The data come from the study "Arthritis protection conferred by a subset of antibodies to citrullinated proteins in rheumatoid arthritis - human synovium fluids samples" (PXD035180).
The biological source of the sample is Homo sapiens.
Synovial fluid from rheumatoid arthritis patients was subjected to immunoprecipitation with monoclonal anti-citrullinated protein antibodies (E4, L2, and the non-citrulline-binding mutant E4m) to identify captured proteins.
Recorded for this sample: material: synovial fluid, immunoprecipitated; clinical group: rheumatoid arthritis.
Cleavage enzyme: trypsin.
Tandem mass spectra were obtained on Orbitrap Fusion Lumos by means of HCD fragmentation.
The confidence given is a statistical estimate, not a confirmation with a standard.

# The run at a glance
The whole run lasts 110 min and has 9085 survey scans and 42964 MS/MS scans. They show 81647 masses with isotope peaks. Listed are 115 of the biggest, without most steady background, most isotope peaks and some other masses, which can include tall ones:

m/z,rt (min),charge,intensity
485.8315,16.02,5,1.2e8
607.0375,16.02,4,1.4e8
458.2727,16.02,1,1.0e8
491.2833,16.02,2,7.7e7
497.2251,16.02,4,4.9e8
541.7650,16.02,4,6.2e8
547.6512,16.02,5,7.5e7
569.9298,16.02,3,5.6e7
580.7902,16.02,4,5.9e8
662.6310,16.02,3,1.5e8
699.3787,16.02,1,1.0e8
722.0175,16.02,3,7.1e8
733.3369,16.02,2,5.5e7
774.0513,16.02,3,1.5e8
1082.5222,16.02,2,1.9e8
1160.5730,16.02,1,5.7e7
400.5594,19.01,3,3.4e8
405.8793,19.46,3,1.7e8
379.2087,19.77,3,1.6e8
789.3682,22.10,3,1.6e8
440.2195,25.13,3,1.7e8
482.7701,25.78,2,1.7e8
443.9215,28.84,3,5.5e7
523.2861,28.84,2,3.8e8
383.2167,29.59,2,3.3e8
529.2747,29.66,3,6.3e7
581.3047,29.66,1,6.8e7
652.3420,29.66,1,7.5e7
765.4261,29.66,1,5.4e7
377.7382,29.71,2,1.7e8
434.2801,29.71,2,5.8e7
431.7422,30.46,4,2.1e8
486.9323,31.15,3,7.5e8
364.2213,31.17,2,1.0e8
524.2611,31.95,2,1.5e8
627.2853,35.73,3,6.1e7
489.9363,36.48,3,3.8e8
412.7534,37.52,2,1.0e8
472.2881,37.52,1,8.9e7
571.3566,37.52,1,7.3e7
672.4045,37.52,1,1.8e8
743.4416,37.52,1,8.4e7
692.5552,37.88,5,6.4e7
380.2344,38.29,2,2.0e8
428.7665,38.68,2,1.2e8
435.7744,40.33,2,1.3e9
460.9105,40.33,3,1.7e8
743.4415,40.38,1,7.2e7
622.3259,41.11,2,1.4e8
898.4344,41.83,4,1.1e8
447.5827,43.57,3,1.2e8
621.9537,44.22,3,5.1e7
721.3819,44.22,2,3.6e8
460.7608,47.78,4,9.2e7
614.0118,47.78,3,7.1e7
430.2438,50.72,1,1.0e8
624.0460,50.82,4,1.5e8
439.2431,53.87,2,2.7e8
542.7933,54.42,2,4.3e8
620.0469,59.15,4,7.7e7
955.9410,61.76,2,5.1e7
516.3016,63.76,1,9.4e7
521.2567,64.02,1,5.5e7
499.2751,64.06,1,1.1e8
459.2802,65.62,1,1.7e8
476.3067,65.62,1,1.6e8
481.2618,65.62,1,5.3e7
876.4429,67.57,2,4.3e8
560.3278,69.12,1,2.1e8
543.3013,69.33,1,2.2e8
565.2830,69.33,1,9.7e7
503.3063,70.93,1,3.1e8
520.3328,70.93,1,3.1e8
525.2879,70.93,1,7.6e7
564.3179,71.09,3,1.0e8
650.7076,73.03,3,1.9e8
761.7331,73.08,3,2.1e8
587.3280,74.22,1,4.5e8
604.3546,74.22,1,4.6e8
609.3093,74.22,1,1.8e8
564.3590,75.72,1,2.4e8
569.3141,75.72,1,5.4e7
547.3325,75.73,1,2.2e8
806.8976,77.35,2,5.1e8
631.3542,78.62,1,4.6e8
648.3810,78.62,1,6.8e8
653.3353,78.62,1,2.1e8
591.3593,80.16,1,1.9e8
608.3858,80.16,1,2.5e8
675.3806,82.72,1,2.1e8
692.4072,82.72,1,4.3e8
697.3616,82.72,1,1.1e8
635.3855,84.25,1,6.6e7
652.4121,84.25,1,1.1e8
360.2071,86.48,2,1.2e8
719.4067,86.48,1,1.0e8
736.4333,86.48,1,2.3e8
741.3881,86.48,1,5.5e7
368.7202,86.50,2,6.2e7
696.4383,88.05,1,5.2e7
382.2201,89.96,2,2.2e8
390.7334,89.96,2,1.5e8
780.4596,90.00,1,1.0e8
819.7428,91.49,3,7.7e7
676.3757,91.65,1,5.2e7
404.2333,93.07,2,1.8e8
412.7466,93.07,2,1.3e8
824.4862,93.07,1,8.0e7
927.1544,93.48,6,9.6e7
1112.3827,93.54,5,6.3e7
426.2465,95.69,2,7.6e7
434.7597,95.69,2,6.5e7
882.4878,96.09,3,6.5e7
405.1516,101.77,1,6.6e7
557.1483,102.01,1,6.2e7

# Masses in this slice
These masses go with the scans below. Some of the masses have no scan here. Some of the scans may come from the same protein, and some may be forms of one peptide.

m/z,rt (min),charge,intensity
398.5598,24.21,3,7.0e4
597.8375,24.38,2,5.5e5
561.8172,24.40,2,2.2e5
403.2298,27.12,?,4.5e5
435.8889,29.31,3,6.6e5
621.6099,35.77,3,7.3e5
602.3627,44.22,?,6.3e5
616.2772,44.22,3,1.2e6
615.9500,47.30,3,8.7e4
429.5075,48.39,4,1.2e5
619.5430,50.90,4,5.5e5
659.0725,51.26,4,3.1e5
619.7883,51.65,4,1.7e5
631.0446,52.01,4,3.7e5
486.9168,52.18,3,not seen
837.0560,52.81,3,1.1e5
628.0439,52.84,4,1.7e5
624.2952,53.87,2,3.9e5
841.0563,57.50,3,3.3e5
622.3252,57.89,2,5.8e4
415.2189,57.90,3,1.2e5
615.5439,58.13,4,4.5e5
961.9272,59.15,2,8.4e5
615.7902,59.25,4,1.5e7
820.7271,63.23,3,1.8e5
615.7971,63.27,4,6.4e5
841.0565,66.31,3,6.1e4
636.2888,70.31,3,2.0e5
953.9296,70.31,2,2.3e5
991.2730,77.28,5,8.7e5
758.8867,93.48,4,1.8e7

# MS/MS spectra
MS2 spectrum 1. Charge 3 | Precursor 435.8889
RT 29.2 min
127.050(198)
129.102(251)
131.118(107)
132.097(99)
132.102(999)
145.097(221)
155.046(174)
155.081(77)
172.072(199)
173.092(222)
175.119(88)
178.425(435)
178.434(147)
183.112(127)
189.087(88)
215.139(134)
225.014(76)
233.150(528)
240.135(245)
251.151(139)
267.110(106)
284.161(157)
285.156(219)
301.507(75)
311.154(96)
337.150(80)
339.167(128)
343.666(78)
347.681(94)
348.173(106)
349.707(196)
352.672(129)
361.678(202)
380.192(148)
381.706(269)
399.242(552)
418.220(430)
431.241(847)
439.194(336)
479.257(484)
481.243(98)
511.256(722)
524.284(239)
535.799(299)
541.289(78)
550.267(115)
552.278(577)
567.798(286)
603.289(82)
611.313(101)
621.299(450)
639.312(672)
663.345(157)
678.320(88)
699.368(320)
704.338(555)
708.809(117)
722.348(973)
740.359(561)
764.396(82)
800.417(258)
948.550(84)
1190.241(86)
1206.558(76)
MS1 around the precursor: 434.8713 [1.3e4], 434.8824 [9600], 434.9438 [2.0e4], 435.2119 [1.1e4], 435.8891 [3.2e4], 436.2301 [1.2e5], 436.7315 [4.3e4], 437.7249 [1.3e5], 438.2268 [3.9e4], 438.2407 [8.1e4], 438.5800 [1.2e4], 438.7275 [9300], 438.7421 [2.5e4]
Call: GNLC(cam)VNLM(ox)RGR
Posterior probability: 99%
Source protein: Complement C1q subcomponent subunit B (C1QB, P02746)
Fragment matches:
ion	m/z
b2-NH3	155.05
b2	172.07
y1	175.12
b3	285.16
y6-CH4SO(2+)	349.71
y6(2+)	381.71
y7-CH4SO(2+)	399.24
y7(2+)	431.24
y8-CH4SO(2+)	479.26
y8(2+)	511.26
y9-CH4SO(2+)	535.80
y9(2+)	567.80

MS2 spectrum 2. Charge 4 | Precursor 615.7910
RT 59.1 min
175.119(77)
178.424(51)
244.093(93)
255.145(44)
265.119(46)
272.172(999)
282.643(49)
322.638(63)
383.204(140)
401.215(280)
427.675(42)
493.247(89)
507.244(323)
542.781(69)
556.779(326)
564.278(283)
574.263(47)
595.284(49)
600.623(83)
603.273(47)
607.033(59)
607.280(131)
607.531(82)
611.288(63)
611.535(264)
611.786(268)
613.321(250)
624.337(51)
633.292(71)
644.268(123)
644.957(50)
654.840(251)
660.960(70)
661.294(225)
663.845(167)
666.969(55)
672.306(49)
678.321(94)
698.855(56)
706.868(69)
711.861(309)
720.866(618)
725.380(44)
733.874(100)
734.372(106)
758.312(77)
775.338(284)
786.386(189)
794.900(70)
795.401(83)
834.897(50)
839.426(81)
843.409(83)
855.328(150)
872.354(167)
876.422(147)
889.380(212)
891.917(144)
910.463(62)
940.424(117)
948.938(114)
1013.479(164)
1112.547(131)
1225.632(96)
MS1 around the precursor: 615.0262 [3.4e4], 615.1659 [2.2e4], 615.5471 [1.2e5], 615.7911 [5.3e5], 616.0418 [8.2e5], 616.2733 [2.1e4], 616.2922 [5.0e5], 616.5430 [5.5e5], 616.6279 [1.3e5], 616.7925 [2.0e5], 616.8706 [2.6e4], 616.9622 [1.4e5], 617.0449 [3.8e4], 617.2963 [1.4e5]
Call: DQTIRFDHVITNMNN(-nh3)NYEPR
Posterior probability: 60%
Other possibilities: DQTIRFDHVITNMNNN(-nh3)YEPR 15%
Source protein: Complement C1q subcomponent subunit B (C1QB, P02746), if the peptide is right
Fragment matches (best match):
ion	m/z
y1	175.12
b2	244.09
y2-NH3	255.15
y2	272.17
y4(2+)	282.64
y3-H2O	383.20
y3	401.22
b8(2+)	507.24
b9(2+)	556.78
y4	564.28
precursor-H2O(4+)	611.29
precursor-NH3(4+)	611.54
precursor-NH3(4+) M+1	611.79
b10(2+)	613.32
b11-H2O(2+)	654.84
y5-NH3	661.29
b11(2+)	663.85
y5	678.32
b12-H2O(2+)	711.86
b12(2+)	720.87
y6-NH3	758.31
y6	775.34
b13(2+)	786.39
b14-NH3(2+)	834.90
b14(2+)	843.41
y7-NH3	872.35
b7	876.42
y7	889.38
b15(2+)	891.92
b16-NH3(2+)	940.42
b16(2+)	948.94
b8	1013.48
b9	1112.55
b10	1225.63

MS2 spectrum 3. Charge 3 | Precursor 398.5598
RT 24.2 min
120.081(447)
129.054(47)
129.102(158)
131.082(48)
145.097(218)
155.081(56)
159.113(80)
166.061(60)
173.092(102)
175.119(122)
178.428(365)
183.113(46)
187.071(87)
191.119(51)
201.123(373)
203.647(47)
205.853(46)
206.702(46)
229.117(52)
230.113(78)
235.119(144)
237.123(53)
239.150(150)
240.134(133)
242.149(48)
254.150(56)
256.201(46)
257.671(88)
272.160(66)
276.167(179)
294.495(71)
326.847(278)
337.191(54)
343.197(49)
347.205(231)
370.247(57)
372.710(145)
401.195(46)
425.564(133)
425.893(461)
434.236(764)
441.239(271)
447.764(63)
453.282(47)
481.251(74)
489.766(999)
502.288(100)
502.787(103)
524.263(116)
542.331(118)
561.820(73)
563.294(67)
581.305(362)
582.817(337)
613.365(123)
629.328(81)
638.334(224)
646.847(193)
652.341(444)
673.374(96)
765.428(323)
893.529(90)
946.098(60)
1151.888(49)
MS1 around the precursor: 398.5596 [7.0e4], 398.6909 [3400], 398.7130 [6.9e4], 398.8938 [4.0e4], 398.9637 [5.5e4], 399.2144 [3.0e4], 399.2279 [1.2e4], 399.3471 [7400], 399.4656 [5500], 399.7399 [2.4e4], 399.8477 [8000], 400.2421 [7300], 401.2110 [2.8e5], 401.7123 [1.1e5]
Call: ATQKIAFSATR
Posterior probability: 99%
Source protein: Complement C1q subcomponent subunit B (C1QB, P02746)
Fragment matches:
ion	m/z
immonium F	120.08
a2	145.10
b2-H2O	155.08
b2	173.09
y1	175.12
y2	276.17
y3	347.21
QKI internal	370.25
y4	434.24
y9-H2O(2+)	502.29
y9-H2O(2+) M+1	502.79
b5	542.33
y10(2+)	561.82
y5-H2O	563.29
y5	581.31
b6	613.37
y6	652.34
y7	765.43
y8	893.53

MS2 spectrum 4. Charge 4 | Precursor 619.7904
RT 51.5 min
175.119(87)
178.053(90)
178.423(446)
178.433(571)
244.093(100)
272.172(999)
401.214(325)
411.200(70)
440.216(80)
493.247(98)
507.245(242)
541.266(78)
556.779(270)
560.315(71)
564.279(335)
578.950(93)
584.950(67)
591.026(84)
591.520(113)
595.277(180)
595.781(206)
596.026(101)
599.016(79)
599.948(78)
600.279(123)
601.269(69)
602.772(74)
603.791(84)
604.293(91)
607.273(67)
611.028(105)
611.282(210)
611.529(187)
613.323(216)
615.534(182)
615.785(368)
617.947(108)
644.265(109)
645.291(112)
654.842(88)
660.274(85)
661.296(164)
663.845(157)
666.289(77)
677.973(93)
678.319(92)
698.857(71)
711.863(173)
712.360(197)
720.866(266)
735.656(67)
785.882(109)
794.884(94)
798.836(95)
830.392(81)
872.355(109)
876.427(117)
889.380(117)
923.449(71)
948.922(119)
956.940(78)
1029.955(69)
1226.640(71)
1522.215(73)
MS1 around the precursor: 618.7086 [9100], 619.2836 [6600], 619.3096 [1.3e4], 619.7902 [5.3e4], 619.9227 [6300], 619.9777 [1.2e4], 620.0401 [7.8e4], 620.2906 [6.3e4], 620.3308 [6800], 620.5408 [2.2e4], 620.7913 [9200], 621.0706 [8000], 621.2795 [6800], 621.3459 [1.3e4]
Call: unknown

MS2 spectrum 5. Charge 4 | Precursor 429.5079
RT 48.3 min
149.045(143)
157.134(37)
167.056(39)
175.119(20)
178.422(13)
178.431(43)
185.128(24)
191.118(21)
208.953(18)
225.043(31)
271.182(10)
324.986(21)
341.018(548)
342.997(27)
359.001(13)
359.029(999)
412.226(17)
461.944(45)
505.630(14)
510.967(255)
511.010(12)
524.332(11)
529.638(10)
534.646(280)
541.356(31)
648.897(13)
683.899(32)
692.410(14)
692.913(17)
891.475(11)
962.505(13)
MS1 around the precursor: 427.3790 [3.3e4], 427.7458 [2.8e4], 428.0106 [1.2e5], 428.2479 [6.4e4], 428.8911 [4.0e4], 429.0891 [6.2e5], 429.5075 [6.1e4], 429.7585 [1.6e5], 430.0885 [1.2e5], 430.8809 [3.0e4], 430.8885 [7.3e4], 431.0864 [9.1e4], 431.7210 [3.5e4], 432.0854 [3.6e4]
Call: IAFSATRTINVPLRR
Posterior probability: 99%
Source protein: Complement C1q subcomponent subunit B (C1QB, P02746)
Fragment matches:
ion	m/z
a2	157.13
y1	175.12
b2	185.13
y4(2+)	271.18
y12(3+)	461.94
y13(3+)	510.97
y4-NH3	524.33
y14(3+)	534.65
y4	541.36
y11(2+)	648.90
b13-H2O(2+)	683.90
y12(2+)	692.41
y12(2+) M+1	692.91

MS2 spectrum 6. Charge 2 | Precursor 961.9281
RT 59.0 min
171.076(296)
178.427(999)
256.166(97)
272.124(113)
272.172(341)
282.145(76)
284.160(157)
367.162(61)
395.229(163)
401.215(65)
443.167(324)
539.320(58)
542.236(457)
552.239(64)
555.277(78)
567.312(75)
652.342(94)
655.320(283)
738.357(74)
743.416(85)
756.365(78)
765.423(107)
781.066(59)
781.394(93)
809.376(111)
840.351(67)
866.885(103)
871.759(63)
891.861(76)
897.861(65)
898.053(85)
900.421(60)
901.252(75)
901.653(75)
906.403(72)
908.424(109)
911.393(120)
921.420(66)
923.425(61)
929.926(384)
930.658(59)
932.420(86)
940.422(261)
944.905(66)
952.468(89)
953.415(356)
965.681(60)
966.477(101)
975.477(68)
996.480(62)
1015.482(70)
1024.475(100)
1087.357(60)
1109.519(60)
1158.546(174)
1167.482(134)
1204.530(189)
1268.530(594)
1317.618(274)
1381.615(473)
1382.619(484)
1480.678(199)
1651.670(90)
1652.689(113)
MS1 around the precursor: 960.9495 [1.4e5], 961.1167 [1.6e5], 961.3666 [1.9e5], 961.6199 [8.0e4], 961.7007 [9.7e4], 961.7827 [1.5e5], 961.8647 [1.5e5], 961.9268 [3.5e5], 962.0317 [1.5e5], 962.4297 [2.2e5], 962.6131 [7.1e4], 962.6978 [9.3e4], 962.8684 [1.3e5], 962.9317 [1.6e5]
Call: (carb)-FDHVITNM(ox)NNNYEPR
Posterior probability: 80%
Source protein: Complement C1q subcomponent subunit B (C1QB, P02746), if the peptide is right
Fragment matches:
ion	m/z
y2	272.17
y3	401.22
b3	443.17
b4	542.24
b5	655.32
b6-H2O	738.36
b6	756.37
y13(2+)	809.38
y14(2+)	866.89
y7	906.40
precursor-CH4SO(2+)	929.93
precursor-NH3(2+)	953.42
y9	1167.48
y10-CH4SO	1204.53
y10	1268.53
y11-CH4SO	1317.62
y11	1381.62
y11 M+1	1382.62
y12	1480.68
b13	1651.67

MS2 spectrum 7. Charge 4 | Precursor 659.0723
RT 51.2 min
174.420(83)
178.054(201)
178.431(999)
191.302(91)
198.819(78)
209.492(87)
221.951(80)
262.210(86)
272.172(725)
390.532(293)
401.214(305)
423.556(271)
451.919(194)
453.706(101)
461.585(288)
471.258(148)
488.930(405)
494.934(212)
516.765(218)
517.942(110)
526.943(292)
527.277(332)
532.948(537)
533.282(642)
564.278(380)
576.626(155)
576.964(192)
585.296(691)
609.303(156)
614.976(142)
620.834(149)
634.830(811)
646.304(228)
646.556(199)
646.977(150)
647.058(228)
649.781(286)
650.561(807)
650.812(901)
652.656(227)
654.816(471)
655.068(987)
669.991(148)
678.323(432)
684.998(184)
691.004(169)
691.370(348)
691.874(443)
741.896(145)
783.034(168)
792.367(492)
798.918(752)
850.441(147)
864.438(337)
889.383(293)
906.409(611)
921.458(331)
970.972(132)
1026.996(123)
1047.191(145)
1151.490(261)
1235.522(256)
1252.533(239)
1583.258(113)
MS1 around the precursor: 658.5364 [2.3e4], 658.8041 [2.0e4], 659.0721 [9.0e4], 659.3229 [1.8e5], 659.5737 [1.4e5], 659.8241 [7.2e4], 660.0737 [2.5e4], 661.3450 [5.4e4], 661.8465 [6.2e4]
Call: RDQTIRFDHVITNMNNNYEPR
Posterior probability: 99%
Source protein: Complement C1q subcomponent subunit B (C1QB, P02746)
Fragment matches:
ion	m/z
y2	272.17
b9(3+)	390.53
y3	401.21
b10(3+)	423.56
y7(2+)	453.71
b12(3+)	494.93
b8(2+)	516.77
b13(3+)	532.95
b13(3+) M+1	533.28
y4	564.28
b14(3+)	576.63
b14(3+) M+1	576.96
b9(2+)	585.30
b10(2+)	634.83
b16(3+)	652.66
precursor-NH3(4+)	654.82
precursor-NH3(4+) M+1	655.07
y5	678.32
b11(2+)	691.37
b11(2+) M+1	691.87
b12(2+)	741.90
y6	792.37
b13(2+)	798.92
b14(2+)	864.44
y7-NH3	889.38
y7	906.41
b15(2+)	921.46
b17-NH3(2+)	1027.00
y9	1151.49
y10-NH3	1235.52
y10	1252.53

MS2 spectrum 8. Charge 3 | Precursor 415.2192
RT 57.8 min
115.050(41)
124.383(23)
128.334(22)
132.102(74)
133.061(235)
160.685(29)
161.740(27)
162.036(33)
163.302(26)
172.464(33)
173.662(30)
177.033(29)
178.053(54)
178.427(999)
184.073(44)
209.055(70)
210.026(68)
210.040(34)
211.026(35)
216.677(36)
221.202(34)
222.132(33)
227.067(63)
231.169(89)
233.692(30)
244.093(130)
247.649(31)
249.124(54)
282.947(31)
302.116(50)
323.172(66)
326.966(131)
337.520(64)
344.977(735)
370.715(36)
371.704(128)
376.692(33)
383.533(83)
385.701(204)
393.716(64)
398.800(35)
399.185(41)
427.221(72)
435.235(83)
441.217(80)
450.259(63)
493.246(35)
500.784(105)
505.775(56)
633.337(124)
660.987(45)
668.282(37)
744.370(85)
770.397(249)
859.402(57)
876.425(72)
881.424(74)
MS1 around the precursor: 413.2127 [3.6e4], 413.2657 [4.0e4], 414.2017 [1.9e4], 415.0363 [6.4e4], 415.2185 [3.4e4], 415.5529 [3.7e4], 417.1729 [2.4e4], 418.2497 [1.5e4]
Call: DQTIRFDHVI
Posterior probability: 99%
Source protein: Complement C1q subcomponent subunit B (C1QB, P02746)
Fragment matches:
ion	m/z
y1	132.10
b2-NH3	227.07
y2	231.17
b2	244.09
y6(2+)	393.72
y7(2+)	450.26
y8(2+)	500.78
b6-NH3	744.37
b7-NH3	859.40
b7	876.43

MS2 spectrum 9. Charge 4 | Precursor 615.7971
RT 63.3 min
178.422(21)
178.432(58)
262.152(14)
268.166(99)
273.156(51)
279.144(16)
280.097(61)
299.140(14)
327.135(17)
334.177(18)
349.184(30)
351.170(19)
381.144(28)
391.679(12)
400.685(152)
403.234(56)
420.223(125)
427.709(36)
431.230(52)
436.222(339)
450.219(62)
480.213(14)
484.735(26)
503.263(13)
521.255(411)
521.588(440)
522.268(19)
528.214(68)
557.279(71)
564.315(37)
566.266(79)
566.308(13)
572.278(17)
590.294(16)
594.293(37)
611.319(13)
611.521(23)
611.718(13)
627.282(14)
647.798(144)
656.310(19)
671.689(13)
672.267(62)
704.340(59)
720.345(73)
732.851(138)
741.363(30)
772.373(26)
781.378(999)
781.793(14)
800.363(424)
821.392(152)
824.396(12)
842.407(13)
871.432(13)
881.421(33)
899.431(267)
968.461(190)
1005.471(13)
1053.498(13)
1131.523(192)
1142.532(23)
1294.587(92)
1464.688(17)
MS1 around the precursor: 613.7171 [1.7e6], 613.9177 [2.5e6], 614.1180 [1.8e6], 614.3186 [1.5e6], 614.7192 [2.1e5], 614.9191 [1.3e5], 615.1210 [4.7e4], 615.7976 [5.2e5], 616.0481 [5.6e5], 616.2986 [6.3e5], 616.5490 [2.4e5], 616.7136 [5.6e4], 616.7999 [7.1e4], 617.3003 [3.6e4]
Call: SGKFTC(triox)KVPGLYYFTYHASSR
Posterior probability: 85%
Source protein: Complement C1q subcomponent subunit B (C1QB, P02746)
Fragment matches:
ion	m/z
y2	262.15
PGL internal	268.17
b3	273.16
y5(2+)	279.14
C(triox)K internal	280.10
YY-CO internal	299.14
YY internal	327.14
GLY internal	334.18
y3	349.18
TC(triox)K internal	381.14
b7-H2O(2+)	391.68
b7(2+)	400.69
b4	420.22
PGLY internal	431.23
b8(2+)	450.22
TC(triox)KV internal	480.21
y8(2+)	484.74
b5-H2O	503.26
y13(3+)	521.26
y13(3+) M+1	521.59
KFTC(triox) internal	528.21
y5	557.28
y9(2+)	566.27
PGLYY internal	594.29
y10(2+)	647.80
b6	672.27
y11(2+)	704.34
y6	720.35
y12(2+)	732.85
PGLYYF internal	741.36
y13-H2O(2+)	772.37
y13(2+)	781.38
b7	800.36
y7	821.39
a8	871.43
b8-H2O	881.42
b8	899.43
y8	968.46
b10	1053.50
y9	1131.52
y10	1294.59
y12	1464.69

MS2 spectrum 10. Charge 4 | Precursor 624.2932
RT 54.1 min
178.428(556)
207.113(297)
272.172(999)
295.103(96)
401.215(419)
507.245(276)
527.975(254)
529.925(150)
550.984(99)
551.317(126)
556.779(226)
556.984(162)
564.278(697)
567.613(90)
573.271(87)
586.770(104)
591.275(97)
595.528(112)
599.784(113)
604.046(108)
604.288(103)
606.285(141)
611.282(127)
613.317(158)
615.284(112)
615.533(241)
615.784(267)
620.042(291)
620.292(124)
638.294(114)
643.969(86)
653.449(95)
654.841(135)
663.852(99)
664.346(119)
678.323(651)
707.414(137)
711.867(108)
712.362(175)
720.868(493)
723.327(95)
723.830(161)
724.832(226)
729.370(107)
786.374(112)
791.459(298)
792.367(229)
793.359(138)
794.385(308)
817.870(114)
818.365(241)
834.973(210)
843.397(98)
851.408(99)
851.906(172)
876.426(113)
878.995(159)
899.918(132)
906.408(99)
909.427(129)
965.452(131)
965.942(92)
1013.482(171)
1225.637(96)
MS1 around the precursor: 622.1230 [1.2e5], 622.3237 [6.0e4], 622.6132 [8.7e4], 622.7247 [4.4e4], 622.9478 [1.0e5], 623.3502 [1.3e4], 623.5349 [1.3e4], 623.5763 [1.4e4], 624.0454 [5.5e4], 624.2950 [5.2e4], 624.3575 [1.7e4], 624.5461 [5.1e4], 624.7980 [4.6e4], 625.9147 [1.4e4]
Call: DQTIRFDHVITNM(ox)NNNYEPR with an M+1 precursor
Posterior probability: 80%
Source protein: Complement C1q subcomponent subunit B (C1QB, P02746), if the peptide is right
Fragment matches:
ion	m/z
y2	272.17
y3	401.22
b8(2+)	507.25
b13(3+)	529.93
b9(2+)	556.78
y4	564.28
b10(2+)	613.32
b16(3+)	643.97
b11-H2O(2+)	654.84
b11(2+)	663.85
y5	678.32
b12-H2O(2+)	711.87
b12-H2O(2+) M+1	712.36
b12(2+)	720.87
y6	792.37
b13(2+)	794.39
b14(2+)	851.41
b14(2+) M+1	851.91
b7	876.43
b15-NH3(2+)	899.92
y7	906.41
b16(2+)	965.45
b8	1013.48
b10	1225.64

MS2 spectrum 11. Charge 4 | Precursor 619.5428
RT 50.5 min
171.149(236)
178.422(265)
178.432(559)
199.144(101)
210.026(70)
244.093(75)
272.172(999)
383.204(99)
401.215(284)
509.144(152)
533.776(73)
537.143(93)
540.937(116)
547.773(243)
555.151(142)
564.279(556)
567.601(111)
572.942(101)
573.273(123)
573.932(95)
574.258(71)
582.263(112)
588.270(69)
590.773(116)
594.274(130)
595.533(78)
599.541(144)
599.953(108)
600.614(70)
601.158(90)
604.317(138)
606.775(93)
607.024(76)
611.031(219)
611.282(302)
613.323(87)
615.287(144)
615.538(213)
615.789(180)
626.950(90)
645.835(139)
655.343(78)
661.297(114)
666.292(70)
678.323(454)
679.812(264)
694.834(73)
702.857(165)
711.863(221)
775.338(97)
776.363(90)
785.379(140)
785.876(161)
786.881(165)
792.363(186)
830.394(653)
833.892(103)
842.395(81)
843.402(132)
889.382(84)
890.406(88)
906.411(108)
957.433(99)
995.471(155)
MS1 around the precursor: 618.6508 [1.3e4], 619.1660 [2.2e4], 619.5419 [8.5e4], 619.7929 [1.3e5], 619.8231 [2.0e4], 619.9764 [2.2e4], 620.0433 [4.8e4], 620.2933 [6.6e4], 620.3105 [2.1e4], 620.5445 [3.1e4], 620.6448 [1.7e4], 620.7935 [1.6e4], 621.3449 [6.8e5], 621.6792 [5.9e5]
Call: DQT(-h2o)IRFDHVITNM(ox)NNNYEPR
Posterior probability: 40%
Other possibilities: DQTIRFD(-h2o)HVITNM(ox)NNNYEPR 40%
Source protein: Complement C1q subcomponent subunit B (C1QB, P02746), if the peptide is right
Fragment matches (best match):
ion	m/z
b2	244.09
y2	272.17
y3-H2O	383.20
y3	401.22
b9(2+)	547.77
y4	564.28
b15(3+)	599.95
b10(2+)	604.32
precursor-NH3(4+)	615.29
precursor-NH3(4+) M+1	615.54
precursor-NH3(4+) M+2	615.79
b11-H2O(2+)	645.84
y5-NH3	661.30
y5	678.32
b12-H2O(2+)	702.86
b12(2+)	711.86
y6-NH3	775.34
b13(2+)	785.38
b13(2+) M+1	785.88
y6	792.36
b14-NH3(2+)	833.89
b14(2+)	842.40
y7-NH3	889.38
y7	906.41
b8	995.47

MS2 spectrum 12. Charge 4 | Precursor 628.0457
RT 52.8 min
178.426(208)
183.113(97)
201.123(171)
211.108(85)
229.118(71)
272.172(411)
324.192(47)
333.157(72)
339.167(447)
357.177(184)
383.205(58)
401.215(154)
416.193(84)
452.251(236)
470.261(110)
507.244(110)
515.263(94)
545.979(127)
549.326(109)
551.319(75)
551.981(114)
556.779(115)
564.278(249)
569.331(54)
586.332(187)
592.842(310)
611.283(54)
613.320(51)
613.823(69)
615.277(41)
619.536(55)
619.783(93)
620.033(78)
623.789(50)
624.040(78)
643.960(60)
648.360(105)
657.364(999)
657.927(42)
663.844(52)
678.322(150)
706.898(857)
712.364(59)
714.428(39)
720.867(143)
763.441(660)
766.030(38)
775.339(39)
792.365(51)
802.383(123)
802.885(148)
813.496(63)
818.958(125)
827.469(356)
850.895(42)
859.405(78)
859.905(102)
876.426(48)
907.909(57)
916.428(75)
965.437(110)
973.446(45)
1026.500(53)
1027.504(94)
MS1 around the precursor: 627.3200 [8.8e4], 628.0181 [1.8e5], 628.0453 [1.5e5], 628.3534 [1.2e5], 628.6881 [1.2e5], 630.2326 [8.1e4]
Compared with scan 7, the neutral mass is about 124.11 Da lighter. Recurring here: scan 7's y2, y3, y4, y5 and y6. Moved by the same mass, divided by the ion's charge: that scan's b14(2+) to 802.38 (b13(2+) here), b15(2+) to 859.41 (b14(2+) here), b16(3+) to 611.28 (b15(3+) here).
Call: DQTIRFDHVITNM(diox)NNNYEPR
Posterior probability: 90%
Source protein: Complement C1q subcomponent subunit B (C1QB, P02746)
Fragment matches:
ion	m/z
y2	272.17
y3-H2O	383.21
y3	401.22
b8(2+)	507.24
b9(2+)	556.78
y4	564.28
b15(3+)	611.28
b10(2+)	613.32
b10(2+) M+1	613.82
precursor-NH3(4+)	623.79
precursor-NH3(4+) M+1	624.04
b11(2+)	663.84
y5	678.32
b12(2+)	720.87
y6-NH3	775.34
y6	792.37
b13(2+)	802.38
b13(2+) M+1	802.89
b14-NH3(2+)	850.90
b14(2+)	859.41
b14(2+) M+1	859.91
b7	876.43
b15-NH3(2+)	907.91
b15(2+)	916.43
b16(2+)	973.45

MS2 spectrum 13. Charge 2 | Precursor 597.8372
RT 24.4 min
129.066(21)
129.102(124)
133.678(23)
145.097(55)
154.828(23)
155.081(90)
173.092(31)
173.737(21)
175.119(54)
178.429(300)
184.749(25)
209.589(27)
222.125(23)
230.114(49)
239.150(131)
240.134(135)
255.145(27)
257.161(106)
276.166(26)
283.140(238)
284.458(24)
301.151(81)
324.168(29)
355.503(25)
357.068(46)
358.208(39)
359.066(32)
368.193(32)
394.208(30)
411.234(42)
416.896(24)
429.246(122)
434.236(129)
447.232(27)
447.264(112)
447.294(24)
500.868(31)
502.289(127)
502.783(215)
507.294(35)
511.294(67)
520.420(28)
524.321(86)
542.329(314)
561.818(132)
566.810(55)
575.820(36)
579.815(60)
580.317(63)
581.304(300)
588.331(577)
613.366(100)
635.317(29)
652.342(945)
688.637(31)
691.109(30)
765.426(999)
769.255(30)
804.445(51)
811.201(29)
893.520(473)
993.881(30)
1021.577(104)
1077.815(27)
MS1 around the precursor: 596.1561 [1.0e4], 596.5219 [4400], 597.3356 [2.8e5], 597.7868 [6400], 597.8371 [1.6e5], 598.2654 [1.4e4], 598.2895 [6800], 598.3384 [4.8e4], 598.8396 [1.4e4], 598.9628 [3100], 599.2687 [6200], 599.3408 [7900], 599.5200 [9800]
Call: ATQKIAFSATR with an M+1 precursor
Posterior probability: 99%
Source protein: Complement C1q subcomponent subunit B (C1QB, P02746)
Fragment matches:
ion	m/z
a2	145.10
b2-H2O	155.08
b2	173.09
y1	175.12
TQ internal	230.11
QK internal	257.16
y2	276.17
b3-H2O	283.14
b3	301.15
TQK internal	358.21
b4-H2O	411.23
b4	429.25
y4	434.24
y8(2+)	447.26
y9-H2O(2+)	502.29
y9-NH3(2+)	502.78
y9(2+)	511.29
b5-H2O	524.32
b5	542.33
y10(2+)	561.82
y5	581.30
precursor-H2O(2+)	588.33
b6	613.37
y6-NH3	635.32
y6	652.34
y7	765.43
y8	893.52
y9	1021.58

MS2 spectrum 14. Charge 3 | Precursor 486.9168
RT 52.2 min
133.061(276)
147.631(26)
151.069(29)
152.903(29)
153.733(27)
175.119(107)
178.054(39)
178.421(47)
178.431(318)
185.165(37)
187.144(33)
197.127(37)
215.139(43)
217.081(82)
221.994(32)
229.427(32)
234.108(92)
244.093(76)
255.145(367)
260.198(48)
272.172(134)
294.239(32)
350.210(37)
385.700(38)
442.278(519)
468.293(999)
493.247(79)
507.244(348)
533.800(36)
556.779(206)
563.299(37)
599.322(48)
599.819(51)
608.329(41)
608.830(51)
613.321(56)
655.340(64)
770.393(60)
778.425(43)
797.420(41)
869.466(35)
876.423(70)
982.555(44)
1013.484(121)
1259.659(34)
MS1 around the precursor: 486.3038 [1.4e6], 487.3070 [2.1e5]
Relative to scan 8, the neutral mass is about 215.09 Da heavier. Shared peaks include scan 8's b2 and b7. Shifted by that mass, divided by the ion's charge: that scan's y8(2+) to 608.33 (y10(2+) here).
Call: DQTIRFDHVITN
Posterior probability: 99%
Source protein: Complement C1q subcomponent subunit B (C1QB, P02746)
Fragment matches:
ion	m/z
y1	133.06
y2-NH3	217.08
y2	234.11
b2	244.09
b8(2+)	507.24
b9(2+)	556.78
y10-H2O(2+)	599.32
y10-NH3(2+)	599.82
y10(2+)	608.33
y10(2+) M+1	608.83
b10(2+)	613.32
b7	876.42
b8	1013.48

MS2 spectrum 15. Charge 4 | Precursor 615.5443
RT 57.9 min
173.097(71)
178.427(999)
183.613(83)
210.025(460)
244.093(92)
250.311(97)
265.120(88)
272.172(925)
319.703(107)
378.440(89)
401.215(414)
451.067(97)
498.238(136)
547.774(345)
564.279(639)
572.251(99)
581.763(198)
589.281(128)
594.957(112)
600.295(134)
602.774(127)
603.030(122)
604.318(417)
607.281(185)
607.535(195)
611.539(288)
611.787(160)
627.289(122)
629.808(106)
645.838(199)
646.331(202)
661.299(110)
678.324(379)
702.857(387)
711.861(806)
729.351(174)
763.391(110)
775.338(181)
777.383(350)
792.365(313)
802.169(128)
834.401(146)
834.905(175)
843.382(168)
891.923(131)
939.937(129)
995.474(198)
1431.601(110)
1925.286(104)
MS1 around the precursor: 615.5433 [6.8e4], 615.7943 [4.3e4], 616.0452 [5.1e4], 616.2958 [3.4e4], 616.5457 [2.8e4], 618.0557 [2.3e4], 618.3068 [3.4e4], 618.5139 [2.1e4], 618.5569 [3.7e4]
Call: DQT(-h2o)IRFDHVITNMNNNYEPR
Posterior probability: 40%
Other possibilities: DQTIRFD(-h2o)HVITNMNNNYEPR 40%
Source protein: Complement C1q subcomponent subunit B (C1QB, P02746)
Fragment matches (best match):
ion	m/z
b2	244.09
y2	272.17
y3	401.22
b8(2+)	498.24
b9(2+)	547.77
y4	564.28
b10(2+)	604.32
b11-H2O(2+)	645.84
b11-NH3(2+)	646.33
y5-NH3	661.30
y5	678.32
b12-H2O(2+)	702.86
b12(2+)	711.86
y6-NH3	775.34
b13(2+)	777.38
y6	792.37
b14(2+)	834.40
b14(2+) M+1	834.91
b16-NH3(2+)	939.94
b8	995.47

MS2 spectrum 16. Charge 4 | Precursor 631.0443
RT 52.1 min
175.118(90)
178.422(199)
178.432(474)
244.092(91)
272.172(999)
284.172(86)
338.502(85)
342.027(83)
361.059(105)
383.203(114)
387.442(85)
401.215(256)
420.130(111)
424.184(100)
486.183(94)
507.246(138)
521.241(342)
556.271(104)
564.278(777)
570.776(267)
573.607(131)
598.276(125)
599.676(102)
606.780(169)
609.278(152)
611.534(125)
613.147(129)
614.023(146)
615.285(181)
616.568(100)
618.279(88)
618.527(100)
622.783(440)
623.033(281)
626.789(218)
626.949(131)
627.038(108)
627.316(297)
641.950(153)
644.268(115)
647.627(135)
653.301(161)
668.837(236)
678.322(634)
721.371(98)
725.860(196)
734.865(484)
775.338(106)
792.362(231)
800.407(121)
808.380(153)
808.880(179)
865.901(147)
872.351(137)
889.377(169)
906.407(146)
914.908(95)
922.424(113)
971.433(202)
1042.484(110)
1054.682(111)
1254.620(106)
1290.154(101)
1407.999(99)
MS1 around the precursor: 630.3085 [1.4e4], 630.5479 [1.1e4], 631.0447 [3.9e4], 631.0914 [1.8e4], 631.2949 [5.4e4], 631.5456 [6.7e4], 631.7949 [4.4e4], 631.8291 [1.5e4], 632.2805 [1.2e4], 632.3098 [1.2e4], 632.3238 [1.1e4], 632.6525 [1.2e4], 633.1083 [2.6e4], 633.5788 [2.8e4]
Compared with scan 12, the neutral mass is about 11.99 Da heavier. Shared peaks include scan 12's y2, y3, y4, y5 and y6. Moved by the same mass, divided by the ion's charge: scan 12's b13(2+) to 808.38, b15(2+) to 922.42, b15(3+) to 615.29.
Call: DQT(fo)IRFDHVITNM(ox)NNNYEPR
Posterior probability: 80%
Source protein: Complement C1q subcomponent subunit B (C1QB, P02746), if the peptide is right
Fragment matches:
ion	m/z
y1	175.12
b2	244.09
y2	272.17
y3-H2O	383.20
y3	401.22
b8(2+)	521.24
y4	564.28
b9(2+)	570.78
b15(3+)	615.29
precursor-NH3(4+)	626.79
precursor-NH3(4+) M+1	627.04
b10(2+)	627.32
b16(3+)	653.30
b11-H2O(2+)	668.84
y5	678.32
b12-H2O(2+)	725.86
b12(2+)	734.87
y6-NH3	775.34
y6	792.36
b13(2+)	808.38
b13(2+) M+1	808.88
y7-NH3	889.38
y7	906.41
b15(2+)	922.42

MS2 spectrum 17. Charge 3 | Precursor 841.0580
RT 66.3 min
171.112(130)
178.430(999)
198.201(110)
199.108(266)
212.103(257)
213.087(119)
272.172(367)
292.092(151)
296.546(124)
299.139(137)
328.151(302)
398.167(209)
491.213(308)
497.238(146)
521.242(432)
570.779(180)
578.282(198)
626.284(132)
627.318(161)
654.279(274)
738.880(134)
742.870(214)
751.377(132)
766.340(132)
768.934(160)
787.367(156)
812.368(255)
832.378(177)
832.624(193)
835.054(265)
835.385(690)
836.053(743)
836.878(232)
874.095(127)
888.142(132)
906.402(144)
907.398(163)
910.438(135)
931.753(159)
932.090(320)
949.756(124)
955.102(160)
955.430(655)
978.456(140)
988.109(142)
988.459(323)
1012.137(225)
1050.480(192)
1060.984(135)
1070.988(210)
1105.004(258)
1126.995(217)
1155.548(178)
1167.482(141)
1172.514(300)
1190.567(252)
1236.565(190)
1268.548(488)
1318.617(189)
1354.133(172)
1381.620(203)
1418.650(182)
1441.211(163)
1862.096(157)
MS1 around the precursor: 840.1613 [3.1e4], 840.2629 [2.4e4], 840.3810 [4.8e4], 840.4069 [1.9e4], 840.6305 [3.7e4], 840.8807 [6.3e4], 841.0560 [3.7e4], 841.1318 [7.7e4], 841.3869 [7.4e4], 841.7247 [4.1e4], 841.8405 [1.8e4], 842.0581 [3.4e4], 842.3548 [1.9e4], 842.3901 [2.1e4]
Call: DQT(fo)IRFDHVITNM(ox)NNNYEPR
Posterior probability: 25%
Other possibilities: (fo)-DQTIRFDHVITNM(ox)NNNYEPR 10%
Source protein: Complement C1q subcomponent subunit B (C1QB, P02746), if the peptide is right
Fragment matches (best match):
ion	m/z
y2	272.17
b8(2+)	521.24
b9(2+)	570.78
b10(2+)	627.32
precursor-H2O(3+)	835.05
precursor-NH3(3+)	835.39
y7	906.40
y7 M+1	907.40
b17(2+)	1060.98
y9	1167.48
y10	1268.55
y11	1381.62

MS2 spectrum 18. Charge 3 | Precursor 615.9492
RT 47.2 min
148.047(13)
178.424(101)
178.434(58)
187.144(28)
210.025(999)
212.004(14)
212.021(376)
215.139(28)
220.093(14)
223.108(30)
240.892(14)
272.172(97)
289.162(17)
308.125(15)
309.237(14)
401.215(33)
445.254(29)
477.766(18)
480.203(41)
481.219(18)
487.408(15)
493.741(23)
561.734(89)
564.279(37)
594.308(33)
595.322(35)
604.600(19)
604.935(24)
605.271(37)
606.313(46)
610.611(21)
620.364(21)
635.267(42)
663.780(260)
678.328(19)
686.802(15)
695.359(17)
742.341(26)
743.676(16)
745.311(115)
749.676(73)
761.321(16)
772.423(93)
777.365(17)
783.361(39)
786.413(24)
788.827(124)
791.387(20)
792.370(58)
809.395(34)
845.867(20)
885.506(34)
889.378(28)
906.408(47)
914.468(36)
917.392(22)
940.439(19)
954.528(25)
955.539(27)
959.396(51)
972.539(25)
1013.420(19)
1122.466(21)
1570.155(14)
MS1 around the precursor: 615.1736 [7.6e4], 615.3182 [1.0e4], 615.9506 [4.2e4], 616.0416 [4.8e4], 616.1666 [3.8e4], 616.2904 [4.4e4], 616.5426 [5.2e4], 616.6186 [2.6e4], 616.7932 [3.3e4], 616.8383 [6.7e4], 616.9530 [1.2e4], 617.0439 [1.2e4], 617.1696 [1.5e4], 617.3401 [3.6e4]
Call: FD(-h2o)HVITNMNNNYEPR
Posterior probability: 35%
Source protein: Complement C1q subcomponent subunit B (C1QB, P02746), if the peptide is right
Fragment matches:
ion	m/z
y2	272.17
y3	401.22
b4	481.22
y4	564.28
b5	594.31
y5	678.33
b6	695.36
b7-H2O	791.39
y6	792.37
b7	809.40
y7-NH3	889.38
y7	906.41
b8	940.44

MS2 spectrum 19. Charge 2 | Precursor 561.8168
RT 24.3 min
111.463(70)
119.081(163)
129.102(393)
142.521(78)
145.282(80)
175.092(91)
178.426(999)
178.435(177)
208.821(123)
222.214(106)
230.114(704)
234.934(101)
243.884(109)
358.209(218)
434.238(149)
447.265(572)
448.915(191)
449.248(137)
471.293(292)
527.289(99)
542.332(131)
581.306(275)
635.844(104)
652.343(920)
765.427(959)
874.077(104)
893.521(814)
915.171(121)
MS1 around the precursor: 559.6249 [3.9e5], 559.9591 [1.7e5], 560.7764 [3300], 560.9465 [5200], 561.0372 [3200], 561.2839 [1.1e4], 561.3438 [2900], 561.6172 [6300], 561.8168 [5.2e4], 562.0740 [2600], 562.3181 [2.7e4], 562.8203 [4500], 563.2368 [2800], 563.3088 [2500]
Relative to scan 3, this peptide measures about 71.04 Da lighter. The peaks in common include scan 3's y4, y5, y6, y7 and y8. Moved by the same mass: that scan's b5 to 471.29 (b4 here), b6 to 542.33 (b5 here).
Call: TQKIAFSATR
Posterior probability: 99%
Source protein: Complement C1q subcomponent subunit B (C1QB, P02746)
Fragment matches:
ion	m/z
b2	230.11
b3	358.21
y4	434.24
y8(2+)	447.27
b4	471.29
b5	542.33
y5	581.31
y6	652.34
y7	765.43
y8	893.52

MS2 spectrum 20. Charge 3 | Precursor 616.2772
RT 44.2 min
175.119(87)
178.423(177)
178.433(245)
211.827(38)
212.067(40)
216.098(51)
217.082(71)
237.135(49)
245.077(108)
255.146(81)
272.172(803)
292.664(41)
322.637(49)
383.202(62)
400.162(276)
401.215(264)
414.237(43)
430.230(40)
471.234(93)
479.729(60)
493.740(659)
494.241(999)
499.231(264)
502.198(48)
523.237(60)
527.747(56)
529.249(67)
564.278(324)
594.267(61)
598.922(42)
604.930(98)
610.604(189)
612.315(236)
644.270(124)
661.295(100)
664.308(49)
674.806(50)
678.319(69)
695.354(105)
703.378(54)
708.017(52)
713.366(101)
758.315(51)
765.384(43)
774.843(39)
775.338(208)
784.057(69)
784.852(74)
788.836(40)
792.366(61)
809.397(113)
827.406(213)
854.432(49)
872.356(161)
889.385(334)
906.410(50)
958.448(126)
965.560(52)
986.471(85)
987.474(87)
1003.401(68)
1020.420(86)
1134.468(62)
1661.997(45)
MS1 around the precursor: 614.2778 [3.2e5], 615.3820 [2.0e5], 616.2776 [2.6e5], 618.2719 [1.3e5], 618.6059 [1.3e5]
Call: unknown

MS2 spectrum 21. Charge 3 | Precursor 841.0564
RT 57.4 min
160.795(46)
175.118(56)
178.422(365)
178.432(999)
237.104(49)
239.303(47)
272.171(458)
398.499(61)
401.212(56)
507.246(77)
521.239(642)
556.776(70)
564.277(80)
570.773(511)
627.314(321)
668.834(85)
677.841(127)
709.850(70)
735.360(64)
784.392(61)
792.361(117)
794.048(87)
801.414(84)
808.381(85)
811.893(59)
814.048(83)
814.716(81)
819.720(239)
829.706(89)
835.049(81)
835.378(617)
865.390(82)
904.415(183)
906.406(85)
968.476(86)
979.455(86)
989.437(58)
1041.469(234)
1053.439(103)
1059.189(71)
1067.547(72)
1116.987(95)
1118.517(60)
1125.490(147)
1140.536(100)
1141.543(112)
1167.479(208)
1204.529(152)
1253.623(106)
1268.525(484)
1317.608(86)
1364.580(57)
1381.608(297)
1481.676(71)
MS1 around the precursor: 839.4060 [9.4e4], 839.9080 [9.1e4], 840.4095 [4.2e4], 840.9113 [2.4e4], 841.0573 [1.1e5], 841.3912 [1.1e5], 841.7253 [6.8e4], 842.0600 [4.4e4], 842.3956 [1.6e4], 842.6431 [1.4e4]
Relative to scan 12, this peptide measures about 11.99 Da heavier. Recurring here: that scan's y2, y3, y4 and y6. Moved by the same mass, divided by the ion's charge: scan 12's b13(2+) to 808.38, b14(2+) to 865.39, b16(2+) to 979.46.
Call: DQT(fo)IRFDHVITNM(ox)NNNYEPR
Posterior probability: 55%
Other possibilities: (fo)-DQTIRFDHVITNM(ox)NNNYEPR 25%
Source protein: Complement C1q subcomponent subunit B (C1QB, P02746), if the peptide is right
Fragment matches (best match):
ion	m/z
y1	175.12
y2	272.17
y3	401.21
b8(2+)	521.24
y4	564.28
b9(2+)	570.77
b10(2+)	627.31
b11-H2O(2+)	668.83
b11(2+)	677.84
y6	792.36
b13(2+)	808.38
precursor-CH4SO(3+)	819.72
precursor-H2O(3+)	835.05
precursor-NH3(3+)	835.38
b14(2+)	865.39
b7	904.42
y7	906.41
b16(2+)	979.46
y8-CH4SO	989.44
b8	1041.47
y8	1053.44
b18-NH3(2+)	1116.99
b18(2+)	1125.49
b9	1140.54
b9 M+1	1141.54
y9	1167.48
y10-CH4SO	1204.53
b10	1253.62
y10	1268.53
y11-CH4SO	1317.61
y11-NH3	1364.58
y11	1381.61

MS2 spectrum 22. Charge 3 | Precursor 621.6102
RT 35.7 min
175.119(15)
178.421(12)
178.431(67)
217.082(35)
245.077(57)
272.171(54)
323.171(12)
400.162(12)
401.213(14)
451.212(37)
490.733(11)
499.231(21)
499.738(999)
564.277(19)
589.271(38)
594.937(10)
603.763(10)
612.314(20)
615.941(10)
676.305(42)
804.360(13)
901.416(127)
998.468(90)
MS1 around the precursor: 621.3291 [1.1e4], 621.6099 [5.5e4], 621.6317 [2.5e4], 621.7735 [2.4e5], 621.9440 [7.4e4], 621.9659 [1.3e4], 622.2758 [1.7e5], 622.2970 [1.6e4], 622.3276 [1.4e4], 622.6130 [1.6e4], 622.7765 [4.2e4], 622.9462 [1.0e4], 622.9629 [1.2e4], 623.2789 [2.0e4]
Call: FDHVITNM(ox)NNN(-nh3)YEPR
Posterior probability: 10%
Other possibilities: FDHVITNM(ox)NN(-nh3)NYEPR 10%; FDHVITN(-nh3)M(ox)NNNYEPR 10%; FDHVITNM(ox)N(-nh3)NNYEPR 10%
Source protein: Complement C1q subcomponent subunit B (C1QB, P02746), if the peptide is right
Fragment matches (best match):
ion	m/z
y1	175.12
y2	272.17
b3	400.16
y3	401.21
b4	499.23
y4	564.28
b5	612.31

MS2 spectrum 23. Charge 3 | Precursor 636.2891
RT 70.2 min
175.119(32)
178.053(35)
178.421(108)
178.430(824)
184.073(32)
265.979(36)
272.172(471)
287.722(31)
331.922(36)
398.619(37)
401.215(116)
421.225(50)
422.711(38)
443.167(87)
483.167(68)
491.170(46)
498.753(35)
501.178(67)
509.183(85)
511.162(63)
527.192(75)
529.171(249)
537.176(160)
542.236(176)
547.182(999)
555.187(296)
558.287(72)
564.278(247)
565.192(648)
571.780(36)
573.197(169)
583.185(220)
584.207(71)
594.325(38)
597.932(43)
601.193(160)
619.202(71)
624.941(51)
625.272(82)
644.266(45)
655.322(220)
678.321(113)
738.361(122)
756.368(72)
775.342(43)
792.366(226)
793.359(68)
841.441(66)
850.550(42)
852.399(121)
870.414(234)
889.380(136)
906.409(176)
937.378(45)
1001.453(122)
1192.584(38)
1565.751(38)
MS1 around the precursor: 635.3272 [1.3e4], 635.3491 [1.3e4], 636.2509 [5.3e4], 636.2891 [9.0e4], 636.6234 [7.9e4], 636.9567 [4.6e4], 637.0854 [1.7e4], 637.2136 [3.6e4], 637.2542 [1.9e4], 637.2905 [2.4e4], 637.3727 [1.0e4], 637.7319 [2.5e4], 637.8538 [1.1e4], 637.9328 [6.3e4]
Relative to scan 7, this peptide measures about 726.41 Da lighter. Recurring here: that scan's y2, y3, y4, y5, y6 and y7.
Call: (carb)-FDHVITNMNNNYEPR
Posterior probability: 85%
Source protein: Complement C1q subcomponent subunit B (C1QB, P02746)
Fragment matches:
ion	m/z
y1	175.12
y2	272.17
y3	401.22
b3	443.17
b4	542.24
y4	564.28
b5	655.32
y5	678.32
b6-H2O	738.36
b6	756.37
y6-NH3	775.34
y6	792.37
b7-H2O	852.40
b7	870.41
y7-NH3	889.38
y7	906.41
b8	1001.45

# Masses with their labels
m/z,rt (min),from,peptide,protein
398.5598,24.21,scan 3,ATQKIAFSATR,C1QB
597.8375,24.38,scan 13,ATQKIAFSATR with an M+1 precursor,C1QB
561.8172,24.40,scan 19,TQKIAFSATR,C1QB
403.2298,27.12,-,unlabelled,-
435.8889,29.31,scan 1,GNLC(cam)VNLM(ox)RGR,C1QB
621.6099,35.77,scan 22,FDHVITNM(ox)NNN(-nh3)YEPR (only a guess),"C1QB, if the peptide is right"
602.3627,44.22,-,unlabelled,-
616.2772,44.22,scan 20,unlabelled,-
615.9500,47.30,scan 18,FD(-h2o)HVITNMNNNYEPR (only a guess),"C1QB, if the peptide is right"
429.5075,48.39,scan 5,IAFSATRTINVPLRR,C1QB
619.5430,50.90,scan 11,DQT(-h2o)IRFDHVITNM(ox)NNNYEPR (only a guess),"C1QB, if the peptide is right"
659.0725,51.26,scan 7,RDQTIRFDHVITNMNNNYEPR,C1QB
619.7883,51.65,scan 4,unlabelled,-
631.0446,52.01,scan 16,DQT(fo)IRFDHVITNM(ox)NNNYEPR (uncertain),"C1QB, if the peptide is right"
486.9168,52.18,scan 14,DQTIRFDHVITN,C1QB
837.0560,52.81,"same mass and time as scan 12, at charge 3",DQTIRFDHVITNM(diox)NNNYEPR,C1QB
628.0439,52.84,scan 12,DQTIRFDHVITNM(diox)NNNYEPR,C1QB
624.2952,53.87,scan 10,DQTIRFDHVITNM(ox)NNNYEPR with an M+1 precursor (uncertain),"C1QB, if the peptide is right"
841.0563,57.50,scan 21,DQT(fo)IRFDHVITNM(ox)NNNYEPR (uncertain),"C1QB, if the peptide is right"
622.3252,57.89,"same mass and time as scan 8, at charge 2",DQTIRFDHVI,C1QB
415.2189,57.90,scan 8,DQTIRFDHVI,C1QB
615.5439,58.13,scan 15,DQT(-h2o)IRFDHVITNMNNNYEPR (site uncertain),C1QB
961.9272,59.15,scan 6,(carb)-FDHVITNM(ox)NNNYEPR (uncertain),"C1QB, if the peptide is right"
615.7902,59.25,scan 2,DQTIRFDHVITNMNN(-nh3)NYEPR (uncertain),"C1QB, if the peptide is right"
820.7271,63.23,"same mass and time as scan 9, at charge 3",SGKFTC(triox)KVPGLYYFTYHASSR,C1QB
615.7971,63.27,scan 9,SGKFTC(triox)KVPGLYYFTYHASSR,C1QB
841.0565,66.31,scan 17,DQT(fo)IRFDHVITNM(ox)NNNYEPR (only a guess),"C1QB, if the peptide is right"
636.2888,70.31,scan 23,(carb)-FDHVITNMNNNYEPR,C1QB
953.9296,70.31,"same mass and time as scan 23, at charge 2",(carb)-FDHVITNMNNNYEPR,C1QB
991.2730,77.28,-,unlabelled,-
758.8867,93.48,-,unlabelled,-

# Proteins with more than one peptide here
- Scans 1, 3, 5, 7, 8, 9, 12, 13, 14, 15, 19 and 23: 10 peptides of Complement C1q subcomponent subunit B (C1QB, P02746). These scans cover residues 118-188 of its 253 residues. Scans 2, 6, 10, 11, 16, 17, 18, 21 and 22 may belong here too.